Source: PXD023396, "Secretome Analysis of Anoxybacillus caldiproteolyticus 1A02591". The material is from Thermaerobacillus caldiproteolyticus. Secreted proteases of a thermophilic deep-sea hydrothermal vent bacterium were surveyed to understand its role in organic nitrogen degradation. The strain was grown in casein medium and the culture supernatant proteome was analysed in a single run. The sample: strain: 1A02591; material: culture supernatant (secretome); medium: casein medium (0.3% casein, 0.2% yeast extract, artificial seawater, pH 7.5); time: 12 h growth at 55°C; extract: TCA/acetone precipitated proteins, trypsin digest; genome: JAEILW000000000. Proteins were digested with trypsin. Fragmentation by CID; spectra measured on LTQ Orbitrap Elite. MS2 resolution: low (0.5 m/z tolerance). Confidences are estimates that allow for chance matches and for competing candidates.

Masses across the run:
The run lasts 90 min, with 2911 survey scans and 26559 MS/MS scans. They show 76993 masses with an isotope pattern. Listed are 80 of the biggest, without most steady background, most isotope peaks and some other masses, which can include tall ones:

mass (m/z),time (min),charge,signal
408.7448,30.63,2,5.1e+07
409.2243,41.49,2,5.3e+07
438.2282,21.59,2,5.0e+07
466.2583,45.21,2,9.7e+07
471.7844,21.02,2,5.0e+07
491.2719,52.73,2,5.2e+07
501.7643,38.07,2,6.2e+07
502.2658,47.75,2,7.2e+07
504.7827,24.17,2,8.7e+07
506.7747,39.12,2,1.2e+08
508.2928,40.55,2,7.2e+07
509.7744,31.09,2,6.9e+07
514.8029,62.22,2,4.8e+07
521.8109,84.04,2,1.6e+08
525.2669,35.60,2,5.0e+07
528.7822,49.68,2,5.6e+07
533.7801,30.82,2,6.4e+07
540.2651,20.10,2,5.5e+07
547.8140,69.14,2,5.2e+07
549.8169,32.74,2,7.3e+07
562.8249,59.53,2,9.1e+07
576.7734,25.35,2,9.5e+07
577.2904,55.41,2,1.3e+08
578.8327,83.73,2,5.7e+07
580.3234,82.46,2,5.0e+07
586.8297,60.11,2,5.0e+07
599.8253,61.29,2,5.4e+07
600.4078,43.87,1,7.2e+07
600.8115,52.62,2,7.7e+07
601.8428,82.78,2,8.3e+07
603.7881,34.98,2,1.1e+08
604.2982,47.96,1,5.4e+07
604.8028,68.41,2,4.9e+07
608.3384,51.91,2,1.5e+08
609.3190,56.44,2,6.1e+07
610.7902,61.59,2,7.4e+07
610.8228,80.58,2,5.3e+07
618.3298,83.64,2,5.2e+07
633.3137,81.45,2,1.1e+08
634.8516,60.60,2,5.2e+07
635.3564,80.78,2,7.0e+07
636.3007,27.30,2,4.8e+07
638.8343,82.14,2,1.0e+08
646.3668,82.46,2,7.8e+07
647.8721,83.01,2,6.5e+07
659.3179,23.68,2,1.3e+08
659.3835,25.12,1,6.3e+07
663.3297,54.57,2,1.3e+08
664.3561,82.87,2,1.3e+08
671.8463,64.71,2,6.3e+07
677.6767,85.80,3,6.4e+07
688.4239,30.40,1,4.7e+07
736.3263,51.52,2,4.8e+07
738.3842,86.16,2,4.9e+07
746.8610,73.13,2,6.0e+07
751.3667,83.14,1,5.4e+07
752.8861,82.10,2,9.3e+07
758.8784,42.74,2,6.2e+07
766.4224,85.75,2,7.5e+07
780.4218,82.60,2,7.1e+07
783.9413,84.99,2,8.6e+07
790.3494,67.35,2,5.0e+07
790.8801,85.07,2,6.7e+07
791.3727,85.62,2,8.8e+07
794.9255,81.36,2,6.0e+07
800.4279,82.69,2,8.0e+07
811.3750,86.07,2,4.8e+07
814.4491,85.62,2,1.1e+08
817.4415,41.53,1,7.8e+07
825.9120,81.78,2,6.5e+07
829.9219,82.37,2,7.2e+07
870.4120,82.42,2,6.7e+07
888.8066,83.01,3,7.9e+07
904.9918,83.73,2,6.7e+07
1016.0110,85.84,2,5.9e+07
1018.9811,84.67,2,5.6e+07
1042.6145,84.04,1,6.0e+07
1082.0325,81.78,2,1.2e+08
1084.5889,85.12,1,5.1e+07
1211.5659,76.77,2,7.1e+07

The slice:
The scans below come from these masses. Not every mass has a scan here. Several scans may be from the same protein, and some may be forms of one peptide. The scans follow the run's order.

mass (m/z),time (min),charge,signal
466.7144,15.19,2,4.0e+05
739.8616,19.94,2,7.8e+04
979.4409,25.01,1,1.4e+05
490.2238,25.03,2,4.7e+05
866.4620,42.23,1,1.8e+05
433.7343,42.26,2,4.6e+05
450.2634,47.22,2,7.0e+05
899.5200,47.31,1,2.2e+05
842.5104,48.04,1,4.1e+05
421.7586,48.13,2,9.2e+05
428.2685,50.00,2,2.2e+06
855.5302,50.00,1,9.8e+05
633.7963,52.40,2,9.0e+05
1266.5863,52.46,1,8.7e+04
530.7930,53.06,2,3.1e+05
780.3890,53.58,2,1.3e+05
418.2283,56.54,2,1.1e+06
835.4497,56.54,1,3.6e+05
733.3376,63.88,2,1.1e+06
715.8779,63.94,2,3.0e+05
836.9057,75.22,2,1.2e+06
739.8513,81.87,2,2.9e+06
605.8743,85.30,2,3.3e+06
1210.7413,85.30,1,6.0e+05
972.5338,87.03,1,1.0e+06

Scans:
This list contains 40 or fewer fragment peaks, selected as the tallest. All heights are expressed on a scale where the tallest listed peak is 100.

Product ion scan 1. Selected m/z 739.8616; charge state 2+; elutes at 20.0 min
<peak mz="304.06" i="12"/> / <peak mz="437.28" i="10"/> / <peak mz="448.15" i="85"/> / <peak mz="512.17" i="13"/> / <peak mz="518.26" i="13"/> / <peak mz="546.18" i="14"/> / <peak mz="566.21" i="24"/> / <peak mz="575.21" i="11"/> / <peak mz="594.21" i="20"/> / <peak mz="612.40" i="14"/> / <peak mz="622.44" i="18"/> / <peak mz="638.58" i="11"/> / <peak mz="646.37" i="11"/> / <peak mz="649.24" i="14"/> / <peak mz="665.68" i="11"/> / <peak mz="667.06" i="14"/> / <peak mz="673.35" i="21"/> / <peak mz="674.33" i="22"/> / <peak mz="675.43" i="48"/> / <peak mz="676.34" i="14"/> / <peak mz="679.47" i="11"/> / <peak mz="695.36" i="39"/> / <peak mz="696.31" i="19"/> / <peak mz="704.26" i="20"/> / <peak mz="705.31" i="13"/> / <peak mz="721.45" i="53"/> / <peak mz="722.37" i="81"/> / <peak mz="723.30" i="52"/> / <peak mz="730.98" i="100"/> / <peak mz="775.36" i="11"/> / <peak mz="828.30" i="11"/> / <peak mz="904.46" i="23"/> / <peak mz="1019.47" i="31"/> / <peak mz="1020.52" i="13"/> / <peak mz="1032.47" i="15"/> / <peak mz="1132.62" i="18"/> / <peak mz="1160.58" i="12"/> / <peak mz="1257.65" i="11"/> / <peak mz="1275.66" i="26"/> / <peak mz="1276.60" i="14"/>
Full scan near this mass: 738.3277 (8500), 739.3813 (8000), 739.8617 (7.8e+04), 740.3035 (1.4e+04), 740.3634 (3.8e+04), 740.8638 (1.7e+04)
Peak assignments: {"730.98": "p-H2O++", "1019.47": "y9+", "1275.66": "b11+", "904.46": "y8+", "674.33": "y12++", "704.26": "b6+", "1132.62": "y10+", "1032.47": "b9+", "1276.60": "b11+ M+1", "1020.52": "y9+ M+1", "518.26": "y5+", "1160.58": "b10+", "775.36": "y7+", "1257.65": "b11-H2O+", "646.37": "y6+", "575.21": "b5+"}
Rank 1: MSQLDEEKAKDGK, probability 99%

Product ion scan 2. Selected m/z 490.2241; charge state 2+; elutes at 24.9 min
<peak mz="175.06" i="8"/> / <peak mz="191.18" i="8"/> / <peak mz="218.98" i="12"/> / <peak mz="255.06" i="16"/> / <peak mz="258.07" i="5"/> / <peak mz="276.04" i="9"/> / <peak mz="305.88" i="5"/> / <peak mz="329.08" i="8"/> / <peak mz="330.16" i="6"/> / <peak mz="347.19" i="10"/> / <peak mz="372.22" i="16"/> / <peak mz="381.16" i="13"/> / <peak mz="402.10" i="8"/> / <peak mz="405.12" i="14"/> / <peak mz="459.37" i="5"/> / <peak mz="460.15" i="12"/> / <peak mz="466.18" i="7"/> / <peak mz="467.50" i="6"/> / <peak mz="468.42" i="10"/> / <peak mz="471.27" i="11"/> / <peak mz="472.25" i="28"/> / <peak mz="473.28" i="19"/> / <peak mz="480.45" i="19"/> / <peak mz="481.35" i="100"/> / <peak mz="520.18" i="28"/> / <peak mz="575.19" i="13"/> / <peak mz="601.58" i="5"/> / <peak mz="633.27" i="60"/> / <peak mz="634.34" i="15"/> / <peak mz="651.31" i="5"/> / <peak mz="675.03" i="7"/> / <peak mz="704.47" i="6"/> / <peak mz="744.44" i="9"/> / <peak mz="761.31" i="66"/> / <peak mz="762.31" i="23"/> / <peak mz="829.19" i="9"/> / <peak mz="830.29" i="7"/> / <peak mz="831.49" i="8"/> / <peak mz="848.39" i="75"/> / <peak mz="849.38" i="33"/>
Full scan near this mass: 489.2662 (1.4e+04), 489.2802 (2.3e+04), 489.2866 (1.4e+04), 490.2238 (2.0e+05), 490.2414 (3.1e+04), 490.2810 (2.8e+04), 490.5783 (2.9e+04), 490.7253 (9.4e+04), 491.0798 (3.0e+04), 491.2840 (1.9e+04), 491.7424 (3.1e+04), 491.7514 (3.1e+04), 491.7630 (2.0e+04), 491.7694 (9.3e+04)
Relative to scan 1, this peptide measures about 499.27 Da lighter. The peaks in common include scan 1's b5+. Moved by the same mass: scan 1's y7+ to 276.04 (y2+ here), y8+ to 405.12 (y3+ here), y9+ to 520.18 (y4+ here), y10+ to 633.27 (y5+ here).
Peak assignments: {"481.35": "p-H2O++", "848.39": "y7+", "761.31": "y6+", "633.27": "y5+", "849.38": "y7+ M+1", "520.18": "y4+", "762.31": "y6+ M+1", "634.34": "y5+ M+1", "405.12": "y3+", "575.19": "b5+", "381.16": "y6++", "218.98": "b2+", "460.15": "b4+", "347.19": "b3+", "276.04": "y2+", "191.18": "a2+", "329.08": "b3-H2O+", "258.07": "y2-H2O+"}
Rank 1: MSQLDEEK, probability 99%

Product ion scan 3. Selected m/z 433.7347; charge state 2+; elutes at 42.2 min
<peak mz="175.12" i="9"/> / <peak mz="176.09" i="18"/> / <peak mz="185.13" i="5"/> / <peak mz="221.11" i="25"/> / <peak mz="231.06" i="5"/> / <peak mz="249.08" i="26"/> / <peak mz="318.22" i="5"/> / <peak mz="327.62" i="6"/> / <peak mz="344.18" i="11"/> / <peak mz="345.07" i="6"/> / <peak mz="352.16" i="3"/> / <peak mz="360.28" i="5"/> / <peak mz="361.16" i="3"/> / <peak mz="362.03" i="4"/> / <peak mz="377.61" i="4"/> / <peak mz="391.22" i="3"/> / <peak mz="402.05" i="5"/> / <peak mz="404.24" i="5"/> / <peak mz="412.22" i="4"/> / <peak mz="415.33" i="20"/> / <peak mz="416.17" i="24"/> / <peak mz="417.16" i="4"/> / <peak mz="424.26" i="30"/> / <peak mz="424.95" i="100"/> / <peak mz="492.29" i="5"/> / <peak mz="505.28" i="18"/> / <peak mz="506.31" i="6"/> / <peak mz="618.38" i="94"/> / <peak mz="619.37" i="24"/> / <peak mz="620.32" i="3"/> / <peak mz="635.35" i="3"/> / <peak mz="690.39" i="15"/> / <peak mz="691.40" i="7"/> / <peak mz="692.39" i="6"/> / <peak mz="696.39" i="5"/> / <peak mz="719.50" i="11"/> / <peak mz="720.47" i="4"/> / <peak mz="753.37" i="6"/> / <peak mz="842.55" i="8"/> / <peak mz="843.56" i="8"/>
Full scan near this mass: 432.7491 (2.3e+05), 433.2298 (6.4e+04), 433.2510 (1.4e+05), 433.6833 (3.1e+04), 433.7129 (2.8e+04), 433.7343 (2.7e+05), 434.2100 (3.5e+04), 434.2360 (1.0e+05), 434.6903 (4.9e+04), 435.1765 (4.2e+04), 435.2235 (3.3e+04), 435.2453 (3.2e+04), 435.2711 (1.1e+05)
Peak assignments: {"424.95": "p-H2O++", "618.38": "y5+", "249.08": "b2+", "221.11": "a2+", "619.37": "y5+ M+1", "505.28": "y4+", "344.18": "b3-H2O+", "719.50": "y6+", "506.31": "y4+ M+1", "360.28": "y6++", "231.06": "b2-H2O+", "404.24": "y3+", "362.03": "b3+"}
Rank 1: FTLTQEK, probability 90%

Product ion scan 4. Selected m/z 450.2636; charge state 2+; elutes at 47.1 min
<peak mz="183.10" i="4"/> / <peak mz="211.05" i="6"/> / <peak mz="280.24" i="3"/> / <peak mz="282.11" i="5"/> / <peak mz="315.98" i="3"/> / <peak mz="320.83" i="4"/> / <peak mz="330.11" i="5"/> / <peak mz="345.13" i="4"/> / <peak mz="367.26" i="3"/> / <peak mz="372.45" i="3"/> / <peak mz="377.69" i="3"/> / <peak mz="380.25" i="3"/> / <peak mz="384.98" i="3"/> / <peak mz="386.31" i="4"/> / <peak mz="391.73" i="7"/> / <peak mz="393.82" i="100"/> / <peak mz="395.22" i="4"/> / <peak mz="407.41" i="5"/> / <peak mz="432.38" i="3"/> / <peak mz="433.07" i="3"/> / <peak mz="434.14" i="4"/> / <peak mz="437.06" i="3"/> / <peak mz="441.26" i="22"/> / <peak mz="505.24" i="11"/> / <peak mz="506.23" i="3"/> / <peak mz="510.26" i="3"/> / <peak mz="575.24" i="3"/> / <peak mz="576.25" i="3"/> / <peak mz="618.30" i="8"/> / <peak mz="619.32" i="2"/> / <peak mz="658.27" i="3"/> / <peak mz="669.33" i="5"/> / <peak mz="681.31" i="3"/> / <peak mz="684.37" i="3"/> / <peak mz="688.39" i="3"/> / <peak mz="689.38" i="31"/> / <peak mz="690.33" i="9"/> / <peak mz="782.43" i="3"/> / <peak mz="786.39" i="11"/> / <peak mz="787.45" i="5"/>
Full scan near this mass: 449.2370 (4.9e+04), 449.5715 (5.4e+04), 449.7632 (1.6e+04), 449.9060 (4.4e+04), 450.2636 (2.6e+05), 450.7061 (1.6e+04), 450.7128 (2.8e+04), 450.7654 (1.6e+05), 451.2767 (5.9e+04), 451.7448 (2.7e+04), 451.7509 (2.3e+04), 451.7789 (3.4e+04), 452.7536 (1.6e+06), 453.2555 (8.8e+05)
Peak assignments: {"393.82": "y8++", "689.38": "y7+", "441.26": "p-H2O++", "786.39": "y8+", "505.24": "y5+", "690.33": "y7+ M+1", "618.30": "y6+", "211.05": "b2+", "282.11": "b3+", "787.45": "y8+ M+1", "345.13": "y7++", "434.14": "y4+", "183.10": "a2+", "395.22": "b4+", "506.23": "y5+ M+1", "367.26": "a4+", "619.32": "y6+ M+1"}
Rank 1: LPALATGEK, probability 99%

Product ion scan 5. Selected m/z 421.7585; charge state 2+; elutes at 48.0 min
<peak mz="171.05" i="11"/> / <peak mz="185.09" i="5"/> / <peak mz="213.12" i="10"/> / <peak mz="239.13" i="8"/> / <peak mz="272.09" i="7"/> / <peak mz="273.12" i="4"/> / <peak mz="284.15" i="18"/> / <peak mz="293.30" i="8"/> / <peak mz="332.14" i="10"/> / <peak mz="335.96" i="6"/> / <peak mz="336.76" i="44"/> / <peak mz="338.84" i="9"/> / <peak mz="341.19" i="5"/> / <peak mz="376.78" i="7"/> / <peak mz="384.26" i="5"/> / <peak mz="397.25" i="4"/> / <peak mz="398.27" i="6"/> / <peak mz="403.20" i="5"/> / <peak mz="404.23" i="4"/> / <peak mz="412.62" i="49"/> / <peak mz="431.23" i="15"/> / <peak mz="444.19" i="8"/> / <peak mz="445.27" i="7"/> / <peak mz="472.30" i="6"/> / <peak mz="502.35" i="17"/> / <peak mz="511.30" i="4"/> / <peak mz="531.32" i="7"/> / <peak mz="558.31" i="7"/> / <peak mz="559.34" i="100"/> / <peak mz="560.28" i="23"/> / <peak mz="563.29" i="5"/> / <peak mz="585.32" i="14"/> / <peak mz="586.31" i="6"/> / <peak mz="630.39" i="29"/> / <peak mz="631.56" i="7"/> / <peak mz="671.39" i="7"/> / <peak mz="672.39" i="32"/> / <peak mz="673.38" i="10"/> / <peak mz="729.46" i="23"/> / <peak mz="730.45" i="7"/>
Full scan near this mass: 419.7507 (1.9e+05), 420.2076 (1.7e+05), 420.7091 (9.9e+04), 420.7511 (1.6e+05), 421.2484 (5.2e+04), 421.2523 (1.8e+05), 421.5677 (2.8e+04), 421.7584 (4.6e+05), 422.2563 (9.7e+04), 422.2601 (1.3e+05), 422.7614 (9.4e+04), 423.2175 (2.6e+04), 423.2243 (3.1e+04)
Peak assignments: {"559.34": "y7+", "412.62": "p-H2O++", "336.76": "y8++", "672.39": "y8+", "729.46": "y9+", "560.28": "y7+ M+1", "284.15": "b3+", "502.35": "y6+", "431.23": "y5+", "171.05": "b2+", "673.38": "y8+ M+1", "332.14": "y4+", "730.45": "y9+ M+1", "341.19": "b4+", "384.26": "a5+", "511.30": "b6+"}
Rank 1: LGIGAVGGAK, probability 99%

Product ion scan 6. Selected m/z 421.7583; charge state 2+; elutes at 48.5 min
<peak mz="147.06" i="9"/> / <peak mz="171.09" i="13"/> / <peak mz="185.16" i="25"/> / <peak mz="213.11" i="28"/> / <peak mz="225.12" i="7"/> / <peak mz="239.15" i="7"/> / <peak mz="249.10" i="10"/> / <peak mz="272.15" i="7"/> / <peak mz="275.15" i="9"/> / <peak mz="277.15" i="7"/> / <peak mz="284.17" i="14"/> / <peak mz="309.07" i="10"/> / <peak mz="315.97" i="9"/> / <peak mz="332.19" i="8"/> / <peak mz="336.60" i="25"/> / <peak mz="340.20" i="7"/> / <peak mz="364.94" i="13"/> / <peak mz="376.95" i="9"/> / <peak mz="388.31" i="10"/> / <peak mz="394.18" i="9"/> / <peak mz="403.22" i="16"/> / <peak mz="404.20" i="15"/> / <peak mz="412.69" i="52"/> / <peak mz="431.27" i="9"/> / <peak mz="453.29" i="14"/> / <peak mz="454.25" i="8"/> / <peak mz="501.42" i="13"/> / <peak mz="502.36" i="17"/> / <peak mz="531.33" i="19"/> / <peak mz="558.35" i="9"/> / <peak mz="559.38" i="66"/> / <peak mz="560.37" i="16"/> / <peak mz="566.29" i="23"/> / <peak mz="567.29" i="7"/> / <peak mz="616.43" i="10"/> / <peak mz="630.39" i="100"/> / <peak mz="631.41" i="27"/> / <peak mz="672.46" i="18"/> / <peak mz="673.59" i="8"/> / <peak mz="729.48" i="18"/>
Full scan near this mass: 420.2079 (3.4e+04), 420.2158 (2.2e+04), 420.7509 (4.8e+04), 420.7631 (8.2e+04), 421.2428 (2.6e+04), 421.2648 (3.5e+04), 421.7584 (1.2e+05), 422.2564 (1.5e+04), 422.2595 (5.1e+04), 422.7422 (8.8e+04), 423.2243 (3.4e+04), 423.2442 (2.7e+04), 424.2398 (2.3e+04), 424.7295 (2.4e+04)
The same precursor as scan 5. The peaks in common include scan 5's b2+, b3+, y4+, y5+, y6+, y7+, y8+ and y9+.
Peak assignments: {"559.38": "y7+", "412.69": "p-H2O++", "729.48": "y9+", "672.46": "y8+", "502.36": "y6+", "560.37": "y7+ M+1", "284.17": "b3+", "171.09": "b2+", "431.27": "y5+", "147.06": "y1+", "275.15": "y3+", "332.19": "y4+", "673.59": "y8+ M+1"}
Rank 1: LGIGAVGGAK, probability 99%

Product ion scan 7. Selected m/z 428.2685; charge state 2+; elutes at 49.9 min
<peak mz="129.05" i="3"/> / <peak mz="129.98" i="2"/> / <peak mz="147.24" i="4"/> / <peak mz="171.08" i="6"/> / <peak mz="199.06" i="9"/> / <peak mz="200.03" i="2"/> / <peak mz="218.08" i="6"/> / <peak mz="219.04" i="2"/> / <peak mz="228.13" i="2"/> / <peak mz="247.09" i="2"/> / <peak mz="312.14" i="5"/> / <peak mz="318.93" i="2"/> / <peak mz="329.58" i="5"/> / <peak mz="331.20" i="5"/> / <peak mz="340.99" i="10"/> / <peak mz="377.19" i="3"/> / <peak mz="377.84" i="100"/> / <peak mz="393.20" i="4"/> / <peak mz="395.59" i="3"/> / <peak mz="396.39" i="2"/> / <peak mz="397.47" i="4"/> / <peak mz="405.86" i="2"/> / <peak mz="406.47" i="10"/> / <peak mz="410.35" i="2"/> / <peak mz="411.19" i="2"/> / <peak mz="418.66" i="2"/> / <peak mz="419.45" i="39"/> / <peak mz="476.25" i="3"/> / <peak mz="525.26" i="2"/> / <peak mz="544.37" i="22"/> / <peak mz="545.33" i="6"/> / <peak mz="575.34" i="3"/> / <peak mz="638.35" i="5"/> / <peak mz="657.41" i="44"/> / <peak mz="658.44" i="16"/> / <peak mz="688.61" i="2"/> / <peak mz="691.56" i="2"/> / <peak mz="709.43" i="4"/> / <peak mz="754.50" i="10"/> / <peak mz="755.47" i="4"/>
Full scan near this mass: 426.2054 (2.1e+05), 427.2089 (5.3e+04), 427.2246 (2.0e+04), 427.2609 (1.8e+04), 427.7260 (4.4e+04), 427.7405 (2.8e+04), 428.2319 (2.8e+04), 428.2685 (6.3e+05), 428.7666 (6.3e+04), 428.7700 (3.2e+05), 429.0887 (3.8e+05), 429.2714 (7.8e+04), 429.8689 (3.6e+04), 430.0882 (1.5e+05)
Peak assignments: {"377.84": "y7++", "657.41": "y6+", "419.45": "p-H2O++", "544.37": "y5+", "658.44": "y6+ M+1", "754.50": "y7+", "199.06": "b2+", "171.08": "a2+", "218.08": "y2+", "545.33": "y5+ M+1", "312.14": "b3+", "331.20": "y3+", "638.35": "b6+", "755.47": "y7+ M+1", "709.43": "b7+", "129.05": "y1-H2O+", "525.26": "b5+"}
Rank 1: TPINVIAK, probability 98%

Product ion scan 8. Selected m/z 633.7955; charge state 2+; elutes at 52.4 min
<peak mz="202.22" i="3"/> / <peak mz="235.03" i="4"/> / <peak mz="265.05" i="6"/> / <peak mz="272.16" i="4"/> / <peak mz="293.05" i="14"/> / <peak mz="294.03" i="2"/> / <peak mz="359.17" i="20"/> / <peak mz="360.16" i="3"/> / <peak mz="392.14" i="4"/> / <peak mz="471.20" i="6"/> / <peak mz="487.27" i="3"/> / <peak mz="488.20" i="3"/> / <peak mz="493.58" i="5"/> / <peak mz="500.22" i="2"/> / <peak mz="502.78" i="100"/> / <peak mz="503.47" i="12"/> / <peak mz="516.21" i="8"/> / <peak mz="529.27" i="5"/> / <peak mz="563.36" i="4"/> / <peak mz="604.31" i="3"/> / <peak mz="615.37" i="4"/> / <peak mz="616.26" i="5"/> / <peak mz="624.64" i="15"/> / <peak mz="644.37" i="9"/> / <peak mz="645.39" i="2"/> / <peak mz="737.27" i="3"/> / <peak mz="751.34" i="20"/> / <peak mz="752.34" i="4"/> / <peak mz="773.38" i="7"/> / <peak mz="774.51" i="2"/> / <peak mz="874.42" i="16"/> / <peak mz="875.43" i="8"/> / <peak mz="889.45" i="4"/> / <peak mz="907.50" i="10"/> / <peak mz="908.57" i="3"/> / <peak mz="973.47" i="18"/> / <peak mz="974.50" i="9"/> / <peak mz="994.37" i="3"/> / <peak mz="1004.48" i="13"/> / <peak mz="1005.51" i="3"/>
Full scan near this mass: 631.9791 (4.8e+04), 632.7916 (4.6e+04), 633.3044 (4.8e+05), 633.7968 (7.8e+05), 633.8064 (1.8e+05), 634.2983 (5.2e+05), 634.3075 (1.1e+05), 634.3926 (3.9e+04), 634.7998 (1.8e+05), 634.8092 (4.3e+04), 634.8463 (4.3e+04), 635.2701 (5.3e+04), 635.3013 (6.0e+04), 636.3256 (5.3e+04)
Peak assignments: {"502.78": "y10++", "751.34": "y7+", "973.47": "b10-H2O+", "624.64": "p-H2O++", "1004.48": "y10+", "907.50": "y9+", "974.50": "b10-H2O+ M+1", "516.21": "b5+", "889.45": "y9-H2O+", "563.36": "y5+", "752.34": "y7+ M+1", "235.03": "a2+", "908.57": "y9+ M+1", "360.16": "b3+", "1005.51": "y10+ M+1"}
Rank 1: DFPGVSTGTEEK, probability 85%

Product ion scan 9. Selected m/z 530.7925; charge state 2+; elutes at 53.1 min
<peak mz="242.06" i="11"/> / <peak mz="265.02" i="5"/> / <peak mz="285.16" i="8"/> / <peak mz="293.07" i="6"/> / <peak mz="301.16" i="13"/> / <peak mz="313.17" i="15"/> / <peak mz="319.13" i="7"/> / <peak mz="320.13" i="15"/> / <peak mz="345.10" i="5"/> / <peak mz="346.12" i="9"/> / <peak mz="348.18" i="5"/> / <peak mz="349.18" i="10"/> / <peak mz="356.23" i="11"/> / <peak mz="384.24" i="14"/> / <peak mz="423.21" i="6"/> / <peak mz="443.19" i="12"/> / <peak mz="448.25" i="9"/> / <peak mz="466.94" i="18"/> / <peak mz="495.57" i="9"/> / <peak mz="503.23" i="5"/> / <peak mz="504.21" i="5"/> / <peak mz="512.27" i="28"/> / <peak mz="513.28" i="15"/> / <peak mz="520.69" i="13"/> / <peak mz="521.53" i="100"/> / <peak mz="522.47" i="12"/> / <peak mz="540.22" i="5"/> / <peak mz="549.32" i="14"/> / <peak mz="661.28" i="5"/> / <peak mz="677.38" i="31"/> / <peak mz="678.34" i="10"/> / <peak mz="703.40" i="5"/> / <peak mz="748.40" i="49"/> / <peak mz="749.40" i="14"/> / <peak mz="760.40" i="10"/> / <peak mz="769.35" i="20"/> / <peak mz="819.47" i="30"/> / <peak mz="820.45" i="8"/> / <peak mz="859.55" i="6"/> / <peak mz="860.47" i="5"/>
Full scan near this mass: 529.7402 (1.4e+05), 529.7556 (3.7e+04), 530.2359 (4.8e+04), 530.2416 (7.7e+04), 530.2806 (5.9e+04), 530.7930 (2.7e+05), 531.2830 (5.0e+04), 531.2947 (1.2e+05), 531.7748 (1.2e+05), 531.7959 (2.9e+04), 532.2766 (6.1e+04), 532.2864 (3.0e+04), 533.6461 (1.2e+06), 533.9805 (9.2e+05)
Peak assignments: {"521.53": "p-H2O++", "748.40": "y7+", "677.38": "y6+", "819.47": "y8+", "512.27": "b6+", "466.94": "y9++", "313.17": "b4+", "549.32": "y5+", "749.40": "y7+ M+1", "384.24": "b5+", "301.16": "y3+", "242.06": "b3+", "356.23": "a5+", "760.40": "b8+", "678.34": "y6+ M+1", "448.25": "y4+", "495.57": "y10++", "820.45": "y8+ M+1", "285.16": "a4+"}
Rank 1: AGLAAQTFGPK, probability 99%

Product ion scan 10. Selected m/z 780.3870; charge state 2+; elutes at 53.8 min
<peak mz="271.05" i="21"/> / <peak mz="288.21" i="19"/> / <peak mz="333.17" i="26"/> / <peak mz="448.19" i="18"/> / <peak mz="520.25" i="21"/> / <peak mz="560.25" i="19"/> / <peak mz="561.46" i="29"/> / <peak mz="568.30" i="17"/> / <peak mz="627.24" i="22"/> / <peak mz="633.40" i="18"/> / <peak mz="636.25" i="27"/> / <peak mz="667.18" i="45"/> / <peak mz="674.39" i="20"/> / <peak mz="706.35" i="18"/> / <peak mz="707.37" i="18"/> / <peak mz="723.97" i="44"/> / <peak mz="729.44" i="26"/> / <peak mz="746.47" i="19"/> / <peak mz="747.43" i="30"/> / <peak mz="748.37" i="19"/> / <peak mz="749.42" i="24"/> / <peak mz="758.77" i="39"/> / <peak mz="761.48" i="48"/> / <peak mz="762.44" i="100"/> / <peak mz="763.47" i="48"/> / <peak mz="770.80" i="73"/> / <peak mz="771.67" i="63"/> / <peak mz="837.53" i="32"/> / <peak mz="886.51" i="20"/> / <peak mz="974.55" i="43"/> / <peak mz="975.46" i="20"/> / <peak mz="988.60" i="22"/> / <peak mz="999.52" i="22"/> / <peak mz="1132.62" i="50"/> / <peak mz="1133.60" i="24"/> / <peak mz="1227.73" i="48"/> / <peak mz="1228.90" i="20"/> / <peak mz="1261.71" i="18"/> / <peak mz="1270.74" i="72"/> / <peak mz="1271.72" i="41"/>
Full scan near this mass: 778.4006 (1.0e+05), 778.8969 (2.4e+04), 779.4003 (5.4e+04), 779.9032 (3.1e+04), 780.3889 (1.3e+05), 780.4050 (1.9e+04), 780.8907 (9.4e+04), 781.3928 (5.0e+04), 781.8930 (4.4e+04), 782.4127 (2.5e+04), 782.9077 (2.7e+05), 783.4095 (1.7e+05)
Peak assignments: {"1132.62": "y10+", "1227.73": "b11+", "667.18": "y12++", "723.97": "y13++", "974.55": "y8+", "837.53": "y7+", "561.46": "y5+", "333.17": "y3+", "1133.60": "y10+ M+1", "999.52": "b9+", "975.46": "y8+ M+1", "674.39": "y6+", "1228.90": "b11+ M+1", "886.51": "b8+", "1261.71": "y11+", "448.19": "y4+", "706.35": "b7-NH3+", "568.30": "b6-H2O+"}
Rank 1: LNAEGTHYILN[+0.9840]GEK, probability 99%

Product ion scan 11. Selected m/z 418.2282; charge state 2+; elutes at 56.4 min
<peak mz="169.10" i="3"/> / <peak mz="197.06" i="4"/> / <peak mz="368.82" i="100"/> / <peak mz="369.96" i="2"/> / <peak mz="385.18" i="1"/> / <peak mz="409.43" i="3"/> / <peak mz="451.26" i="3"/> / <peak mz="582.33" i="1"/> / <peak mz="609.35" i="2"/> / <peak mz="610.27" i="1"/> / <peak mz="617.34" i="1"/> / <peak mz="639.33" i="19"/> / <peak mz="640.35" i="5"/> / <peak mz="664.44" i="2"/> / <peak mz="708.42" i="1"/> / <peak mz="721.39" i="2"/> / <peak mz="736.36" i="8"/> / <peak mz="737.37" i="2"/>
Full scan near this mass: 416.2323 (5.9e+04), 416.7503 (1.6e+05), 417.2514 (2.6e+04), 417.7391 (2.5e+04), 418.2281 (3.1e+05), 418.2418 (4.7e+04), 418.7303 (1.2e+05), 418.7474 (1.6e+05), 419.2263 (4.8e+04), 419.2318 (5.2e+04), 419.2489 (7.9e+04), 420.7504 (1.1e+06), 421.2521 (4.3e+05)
Peak assignments: {"368.82": "y6++", "639.33": "y5+", "736.36": "y6+", "640.35": "y5+ M+1", "197.06": "b2+", "451.26": "y3+", "169.10": "a2+", "409.43": "p-H2O++", "737.37": "y6+ M+1", "385.18": "b4+"}
Rank 1: VPGMYLR, probability 99%

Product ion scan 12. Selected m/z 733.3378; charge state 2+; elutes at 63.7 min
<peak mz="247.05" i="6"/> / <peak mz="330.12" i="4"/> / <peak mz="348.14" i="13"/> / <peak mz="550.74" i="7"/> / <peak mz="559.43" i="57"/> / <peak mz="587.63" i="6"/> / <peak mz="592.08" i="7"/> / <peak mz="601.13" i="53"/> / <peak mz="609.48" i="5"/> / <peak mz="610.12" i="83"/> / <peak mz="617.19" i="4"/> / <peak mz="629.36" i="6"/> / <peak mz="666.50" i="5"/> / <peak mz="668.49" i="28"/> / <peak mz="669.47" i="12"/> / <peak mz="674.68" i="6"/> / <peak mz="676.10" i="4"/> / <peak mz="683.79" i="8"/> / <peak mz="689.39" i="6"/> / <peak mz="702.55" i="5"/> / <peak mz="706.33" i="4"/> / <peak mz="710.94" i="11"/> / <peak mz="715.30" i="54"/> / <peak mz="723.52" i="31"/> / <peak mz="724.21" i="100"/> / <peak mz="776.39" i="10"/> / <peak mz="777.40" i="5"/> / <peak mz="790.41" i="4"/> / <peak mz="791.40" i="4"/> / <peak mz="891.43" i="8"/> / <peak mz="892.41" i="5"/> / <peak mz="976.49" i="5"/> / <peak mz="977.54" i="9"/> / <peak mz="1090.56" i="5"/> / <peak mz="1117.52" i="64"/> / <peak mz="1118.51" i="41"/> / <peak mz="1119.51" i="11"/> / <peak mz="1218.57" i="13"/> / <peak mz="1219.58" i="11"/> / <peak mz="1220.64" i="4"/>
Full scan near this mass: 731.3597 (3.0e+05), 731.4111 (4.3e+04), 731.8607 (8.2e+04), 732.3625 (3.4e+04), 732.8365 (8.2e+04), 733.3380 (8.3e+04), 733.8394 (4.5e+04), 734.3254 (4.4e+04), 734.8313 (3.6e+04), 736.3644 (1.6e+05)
Peak assignments: {"724.21": "p-H2O++", "610.12": "y10++", "1117.52": "y9+", "559.43": "y9++", "1118.51": "y9+ M+1", "1218.57": "y10+", "348.14": "b3+", "1219.58": "y10+ M+1", "776.39": "y6+", "683.79": "y11++", "891.43": "y7+", "689.39": "b6+", "247.05": "b2+", "629.36": "y5+", "892.41": "y7+ M+1", "777.40": "y6+ M+1", "330.12": "b3-H2O+"}
Rank 1: VFTPEDFTDEHK isolated at M+1, probability 99%

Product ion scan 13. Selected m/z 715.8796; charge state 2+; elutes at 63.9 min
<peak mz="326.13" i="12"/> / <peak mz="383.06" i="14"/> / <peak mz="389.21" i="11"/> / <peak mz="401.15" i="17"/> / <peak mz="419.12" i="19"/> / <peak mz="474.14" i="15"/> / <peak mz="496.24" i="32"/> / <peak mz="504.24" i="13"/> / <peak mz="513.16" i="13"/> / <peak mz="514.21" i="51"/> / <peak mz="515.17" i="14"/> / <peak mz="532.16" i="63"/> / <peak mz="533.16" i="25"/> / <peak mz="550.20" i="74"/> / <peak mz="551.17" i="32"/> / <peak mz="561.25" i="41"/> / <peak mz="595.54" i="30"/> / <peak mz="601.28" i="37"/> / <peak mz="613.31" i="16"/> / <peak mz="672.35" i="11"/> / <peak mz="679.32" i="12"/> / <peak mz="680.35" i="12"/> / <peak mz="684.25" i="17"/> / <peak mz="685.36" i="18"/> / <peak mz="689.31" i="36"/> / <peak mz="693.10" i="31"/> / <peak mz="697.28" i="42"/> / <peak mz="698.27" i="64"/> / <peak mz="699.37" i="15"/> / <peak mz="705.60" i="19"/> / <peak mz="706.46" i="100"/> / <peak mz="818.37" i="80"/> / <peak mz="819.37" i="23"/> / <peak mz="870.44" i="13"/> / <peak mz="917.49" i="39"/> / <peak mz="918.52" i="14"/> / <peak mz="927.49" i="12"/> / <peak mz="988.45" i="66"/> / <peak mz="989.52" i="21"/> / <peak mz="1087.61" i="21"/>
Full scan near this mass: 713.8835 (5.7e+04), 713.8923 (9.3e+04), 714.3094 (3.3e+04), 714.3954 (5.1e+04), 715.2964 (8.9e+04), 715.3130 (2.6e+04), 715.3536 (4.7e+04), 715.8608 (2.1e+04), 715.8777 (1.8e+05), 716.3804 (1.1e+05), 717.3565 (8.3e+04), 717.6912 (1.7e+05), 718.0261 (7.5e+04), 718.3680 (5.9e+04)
Peak assignments: {"818.37": "y7+", "988.45": "y9+", "514.21": "b5+", "561.25": "y5+", "917.49": "y8+", "601.28": "y11++", "689.31": "y6+", "496.24": "b5-H2O+", "819.37": "y7+ M+1", "989.52": "y9+ M+1", "1087.61": "y10+", "613.31": "b6+", "515.17": "b5+ M+1", "918.52": "y8+ M+1", "870.44": "b8+", "504.24": "y4+", "927.49": "b9+", "326.13": "b3-H2O+", "389.21": "y3+", "672.35": "y6-NH3+"}
Rank 1: ETIVAVEQGDTLR, probability 99%

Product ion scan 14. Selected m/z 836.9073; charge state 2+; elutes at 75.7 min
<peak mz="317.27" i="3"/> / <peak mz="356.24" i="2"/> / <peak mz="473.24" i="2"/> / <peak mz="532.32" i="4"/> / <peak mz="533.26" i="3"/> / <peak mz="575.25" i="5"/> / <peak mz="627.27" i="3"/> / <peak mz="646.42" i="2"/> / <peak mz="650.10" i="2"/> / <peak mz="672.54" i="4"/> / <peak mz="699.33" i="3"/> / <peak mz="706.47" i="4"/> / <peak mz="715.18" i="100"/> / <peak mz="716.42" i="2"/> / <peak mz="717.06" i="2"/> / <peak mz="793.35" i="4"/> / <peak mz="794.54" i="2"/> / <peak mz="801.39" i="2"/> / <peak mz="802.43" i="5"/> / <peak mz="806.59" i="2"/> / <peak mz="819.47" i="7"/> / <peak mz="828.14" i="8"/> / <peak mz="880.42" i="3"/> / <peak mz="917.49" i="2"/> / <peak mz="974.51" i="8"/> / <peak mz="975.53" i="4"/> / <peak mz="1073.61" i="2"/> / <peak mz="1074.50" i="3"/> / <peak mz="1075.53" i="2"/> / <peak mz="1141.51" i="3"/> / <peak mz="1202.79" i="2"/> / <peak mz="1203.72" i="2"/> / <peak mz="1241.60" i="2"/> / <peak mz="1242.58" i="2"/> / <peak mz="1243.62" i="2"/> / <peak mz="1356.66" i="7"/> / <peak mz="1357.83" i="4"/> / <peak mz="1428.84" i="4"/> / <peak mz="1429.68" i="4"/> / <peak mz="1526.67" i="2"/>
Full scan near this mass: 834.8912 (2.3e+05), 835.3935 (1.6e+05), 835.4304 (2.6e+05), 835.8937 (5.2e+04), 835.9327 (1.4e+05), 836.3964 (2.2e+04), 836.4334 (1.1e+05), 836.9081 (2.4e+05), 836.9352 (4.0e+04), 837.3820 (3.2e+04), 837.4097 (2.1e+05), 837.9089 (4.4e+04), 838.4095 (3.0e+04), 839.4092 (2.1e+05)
Peak assignments: {"715.18": "y13++", "974.51": "y9+", "828.14": "p-H2O++", "802.43": "y7+", "1428.84": "y13+", "975.53": "y9+ M+1", "1429.68": "y13+ M+1", "699.33": "b6+", "533.26": "y4+", "646.42": "y5+", "917.49": "y8+", "1073.61": "y10+", "1526.67": "b14+"}
Rank 1: LMPEEVGDGVLEQEK, probability 99%

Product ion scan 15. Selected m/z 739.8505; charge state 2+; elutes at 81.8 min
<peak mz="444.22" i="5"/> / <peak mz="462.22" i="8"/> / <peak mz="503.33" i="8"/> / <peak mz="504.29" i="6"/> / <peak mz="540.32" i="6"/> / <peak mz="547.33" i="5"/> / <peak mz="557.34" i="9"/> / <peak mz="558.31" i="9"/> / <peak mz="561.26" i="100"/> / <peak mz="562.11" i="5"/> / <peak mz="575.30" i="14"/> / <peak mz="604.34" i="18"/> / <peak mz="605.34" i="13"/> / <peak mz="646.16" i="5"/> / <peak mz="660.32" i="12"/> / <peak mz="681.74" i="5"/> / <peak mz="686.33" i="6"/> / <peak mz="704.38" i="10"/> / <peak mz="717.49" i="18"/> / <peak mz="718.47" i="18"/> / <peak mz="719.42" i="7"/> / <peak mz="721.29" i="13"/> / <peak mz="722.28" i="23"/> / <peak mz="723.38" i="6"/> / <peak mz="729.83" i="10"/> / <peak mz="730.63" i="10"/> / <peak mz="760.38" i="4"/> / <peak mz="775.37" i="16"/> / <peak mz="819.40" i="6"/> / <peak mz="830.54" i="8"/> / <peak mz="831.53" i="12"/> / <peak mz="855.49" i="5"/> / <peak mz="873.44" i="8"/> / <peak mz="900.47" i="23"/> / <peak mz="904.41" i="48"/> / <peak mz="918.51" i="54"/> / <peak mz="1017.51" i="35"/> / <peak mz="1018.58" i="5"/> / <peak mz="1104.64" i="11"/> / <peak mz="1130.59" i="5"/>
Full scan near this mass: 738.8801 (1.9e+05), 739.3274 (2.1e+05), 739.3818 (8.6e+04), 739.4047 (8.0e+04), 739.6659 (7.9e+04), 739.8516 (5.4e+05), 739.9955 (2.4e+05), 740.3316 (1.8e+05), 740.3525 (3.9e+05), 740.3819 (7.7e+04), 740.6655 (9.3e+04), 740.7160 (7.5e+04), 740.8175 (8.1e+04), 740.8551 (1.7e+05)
Peak assignments: {"561.26": "y4+", "918.51": "b9+", "904.41": "y7+", "1017.51": "y8+", "900.47": "b9-H2O+", "775.37": "y6+", "575.30": "b6+", "660.32": "y5+", "704.38": "b7+", "557.34": "b6-H2O+", "462.22": "b5+", "686.33": "b7-H2O+", "819.40": "b8+", "1130.59": "y9+", "1018.58": "y8+ M+1", "444.22": "b5-H2O+", "547.33": "a6+", "562.11": "y4+ M+1"}
Rank 1: GGSFLIEDVPC[+57.0215]ER, probability 99%

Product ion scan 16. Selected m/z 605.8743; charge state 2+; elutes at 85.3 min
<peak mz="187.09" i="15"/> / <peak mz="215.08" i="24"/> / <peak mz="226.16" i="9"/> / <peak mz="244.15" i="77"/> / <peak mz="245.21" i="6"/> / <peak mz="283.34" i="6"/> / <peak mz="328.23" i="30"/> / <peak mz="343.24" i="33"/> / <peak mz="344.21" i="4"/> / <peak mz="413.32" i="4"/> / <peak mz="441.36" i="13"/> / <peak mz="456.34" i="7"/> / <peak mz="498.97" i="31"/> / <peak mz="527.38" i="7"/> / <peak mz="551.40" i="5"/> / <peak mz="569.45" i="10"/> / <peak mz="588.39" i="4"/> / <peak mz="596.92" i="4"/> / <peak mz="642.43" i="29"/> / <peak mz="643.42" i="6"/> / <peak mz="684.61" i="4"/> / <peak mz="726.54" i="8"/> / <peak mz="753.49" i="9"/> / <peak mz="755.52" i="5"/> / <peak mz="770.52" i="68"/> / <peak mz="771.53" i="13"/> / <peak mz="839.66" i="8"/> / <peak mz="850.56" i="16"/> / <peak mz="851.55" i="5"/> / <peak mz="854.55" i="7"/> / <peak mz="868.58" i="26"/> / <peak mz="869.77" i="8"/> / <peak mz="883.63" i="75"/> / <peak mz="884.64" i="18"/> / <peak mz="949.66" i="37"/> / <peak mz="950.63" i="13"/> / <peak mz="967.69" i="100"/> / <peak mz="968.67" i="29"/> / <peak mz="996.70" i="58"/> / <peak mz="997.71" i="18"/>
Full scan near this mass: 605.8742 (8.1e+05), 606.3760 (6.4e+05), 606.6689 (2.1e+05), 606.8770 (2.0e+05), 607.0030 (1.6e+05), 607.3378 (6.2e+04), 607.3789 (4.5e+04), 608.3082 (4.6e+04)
Peak assignments: {"967.69": "b9+", "244.15": "y2+", "883.63": "y8+", "770.52": "y7+", "996.70": "y9+", "949.66": "b9-H2O+", "343.24": "y3+", "498.97": "y9++", "328.23": "b3+", "968.67": "b9+ M+1", "642.43": "y6+", "868.58": "b8+", "215.08": "b2+", "997.71": "y9+ M+1", "884.64": "y8+ M+1", "850.56": "b8-H2O+", "187.09": "a2+", "441.36": "b4+", "771.53": "y7+ M+1", "569.45": "b5+", "753.49": "y7-NH3+", "226.16": "y2-H2O+", "869.77": "b8+ M+1", "527.38": "y5+", "456.34": "y4+", "643.42": "y6+ M+1", "755.52": "b7+", "551.40": "b5-H2O+", "596.92": "p-H2O++", "684.61": "b6+", "413.32": "a4+"}
Rank 1: TLILQDALVPK, probability 99%

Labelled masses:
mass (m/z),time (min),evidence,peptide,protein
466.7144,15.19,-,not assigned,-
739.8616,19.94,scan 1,MSQLDEEKAKDGK,Alkylation response protein AidB-like acyl-CoA dehydrogenase (A0A7V9Z819)
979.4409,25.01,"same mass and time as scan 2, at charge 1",MSQLDEEK,Alkylation response protein AidB-like acyl-CoA dehydrogenase (A0A7V9Z819)
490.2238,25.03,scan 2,MSQLDEEK,Alkylation response protein AidB-like acyl-CoA dehydrogenase (A0A7V9Z819)
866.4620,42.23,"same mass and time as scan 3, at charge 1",FTLTQEK,Alkylation response protein AidB-like acyl-CoA dehydrogenase (A0A7V9Z819)
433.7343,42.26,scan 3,FTLTQEK,Alkylation response protein AidB-like acyl-CoA dehydrogenase (A0A7V9Z819)
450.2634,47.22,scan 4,LPALATGEK,Alkylation response protein AidB-like acyl-CoA dehydrogenase (A0A7V9Z819)
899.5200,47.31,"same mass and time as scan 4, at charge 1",LPALATGEK,Alkylation response protein AidB-like acyl-CoA dehydrogenase (A0A7V9Z819)
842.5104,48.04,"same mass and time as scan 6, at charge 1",LGIGAVGGAK,Alkylation response protein AidB-like acyl-CoA dehydrogenase (A0A7V9Z819)
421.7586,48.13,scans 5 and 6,LGIGAVGGAK,Alkylation response protein AidB-like acyl-CoA dehydrogenase (A0A7V9Z819)
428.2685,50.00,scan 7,TPINVIAK,Alkylation response protein AidB-like acyl-CoA dehydrogenase (A0A7V9Z819)
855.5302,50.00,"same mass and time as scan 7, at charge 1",TPINVIAK,Alkylation response protein AidB-like acyl-CoA dehydrogenase (A0A7V9Z819)
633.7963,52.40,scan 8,DFPGVSTGTEEK,Alkylation response protein AidB-like acyl-CoA dehydrogenase (A0A7V9Z819)
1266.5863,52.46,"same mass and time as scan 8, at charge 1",DFPGVSTGTEEK,Alkylation response protein AidB-like acyl-CoA dehydrogenase (A0A7V9Z819)
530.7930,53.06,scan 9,AGLAAQTFGPK,Alkylation response protein AidB-like acyl-CoA dehydrogenase (A0A7V9Z819)
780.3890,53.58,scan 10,LNAEGTHYILN[+0.9840]GEK,Alkylation response protein AidB-like acyl-CoA dehydrogenase (A0A7V9Z819)
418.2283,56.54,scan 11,VPGMYLR,Alkylation response protein AidB-like acyl-CoA dehydrogenase (A0A7V9Z819)
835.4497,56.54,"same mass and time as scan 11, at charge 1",VPGMYLR,Alkylation response protein AidB-like acyl-CoA dehydrogenase (A0A7V9Z819)
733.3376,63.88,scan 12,VFTPEDFTDEHK isolated at M+1,Alkylation response protein AidB-like acyl-CoA dehydrogenase (A0A7V9Z819)
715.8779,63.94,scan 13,ETIVAVEQGDTLR,Alkylation response protein AidB-like acyl-CoA dehydrogenase (A0A7V9Z819)
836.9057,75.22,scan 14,LMPEEVGDGVLEQEK,Alkylation response protein AidB-like acyl-CoA dehydrogenase (A0A7V9Z819)
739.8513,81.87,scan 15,GGSFLIEDVPC[+57.0215]ER,Alkylation response protein AidB-like acyl-CoA dehydrogenase (A0A7V9Z819)
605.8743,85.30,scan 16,TLILQDALVPK,Alkylation response protein AidB-like acyl-CoA dehydrogenase (A0A7V9Z819)
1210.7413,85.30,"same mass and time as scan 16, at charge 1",TLILQDALVPK,Alkylation response protein AidB-like acyl-CoA dehydrogenase (A0A7V9Z819)
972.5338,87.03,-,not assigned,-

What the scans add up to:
- Scans 1, 2, 3, 4, 5, 6, 7, 8, 9, 10, 11, 12, 13, 14, 15 and 16: 15 peptides of Alkylation response protein AidB-like acyl-CoA dehydrogenase (HNR31_002460, A0A7V9Z819, Thermaerobacillus caldiproteolyticus). These scans cover residues 11-35, 136-144, 168-181, 212-223, 234-244, 269-278, 301-307, 333-345, 415-421, 444-458, 472-482, 546-558 and 571-578 of its 594 residues.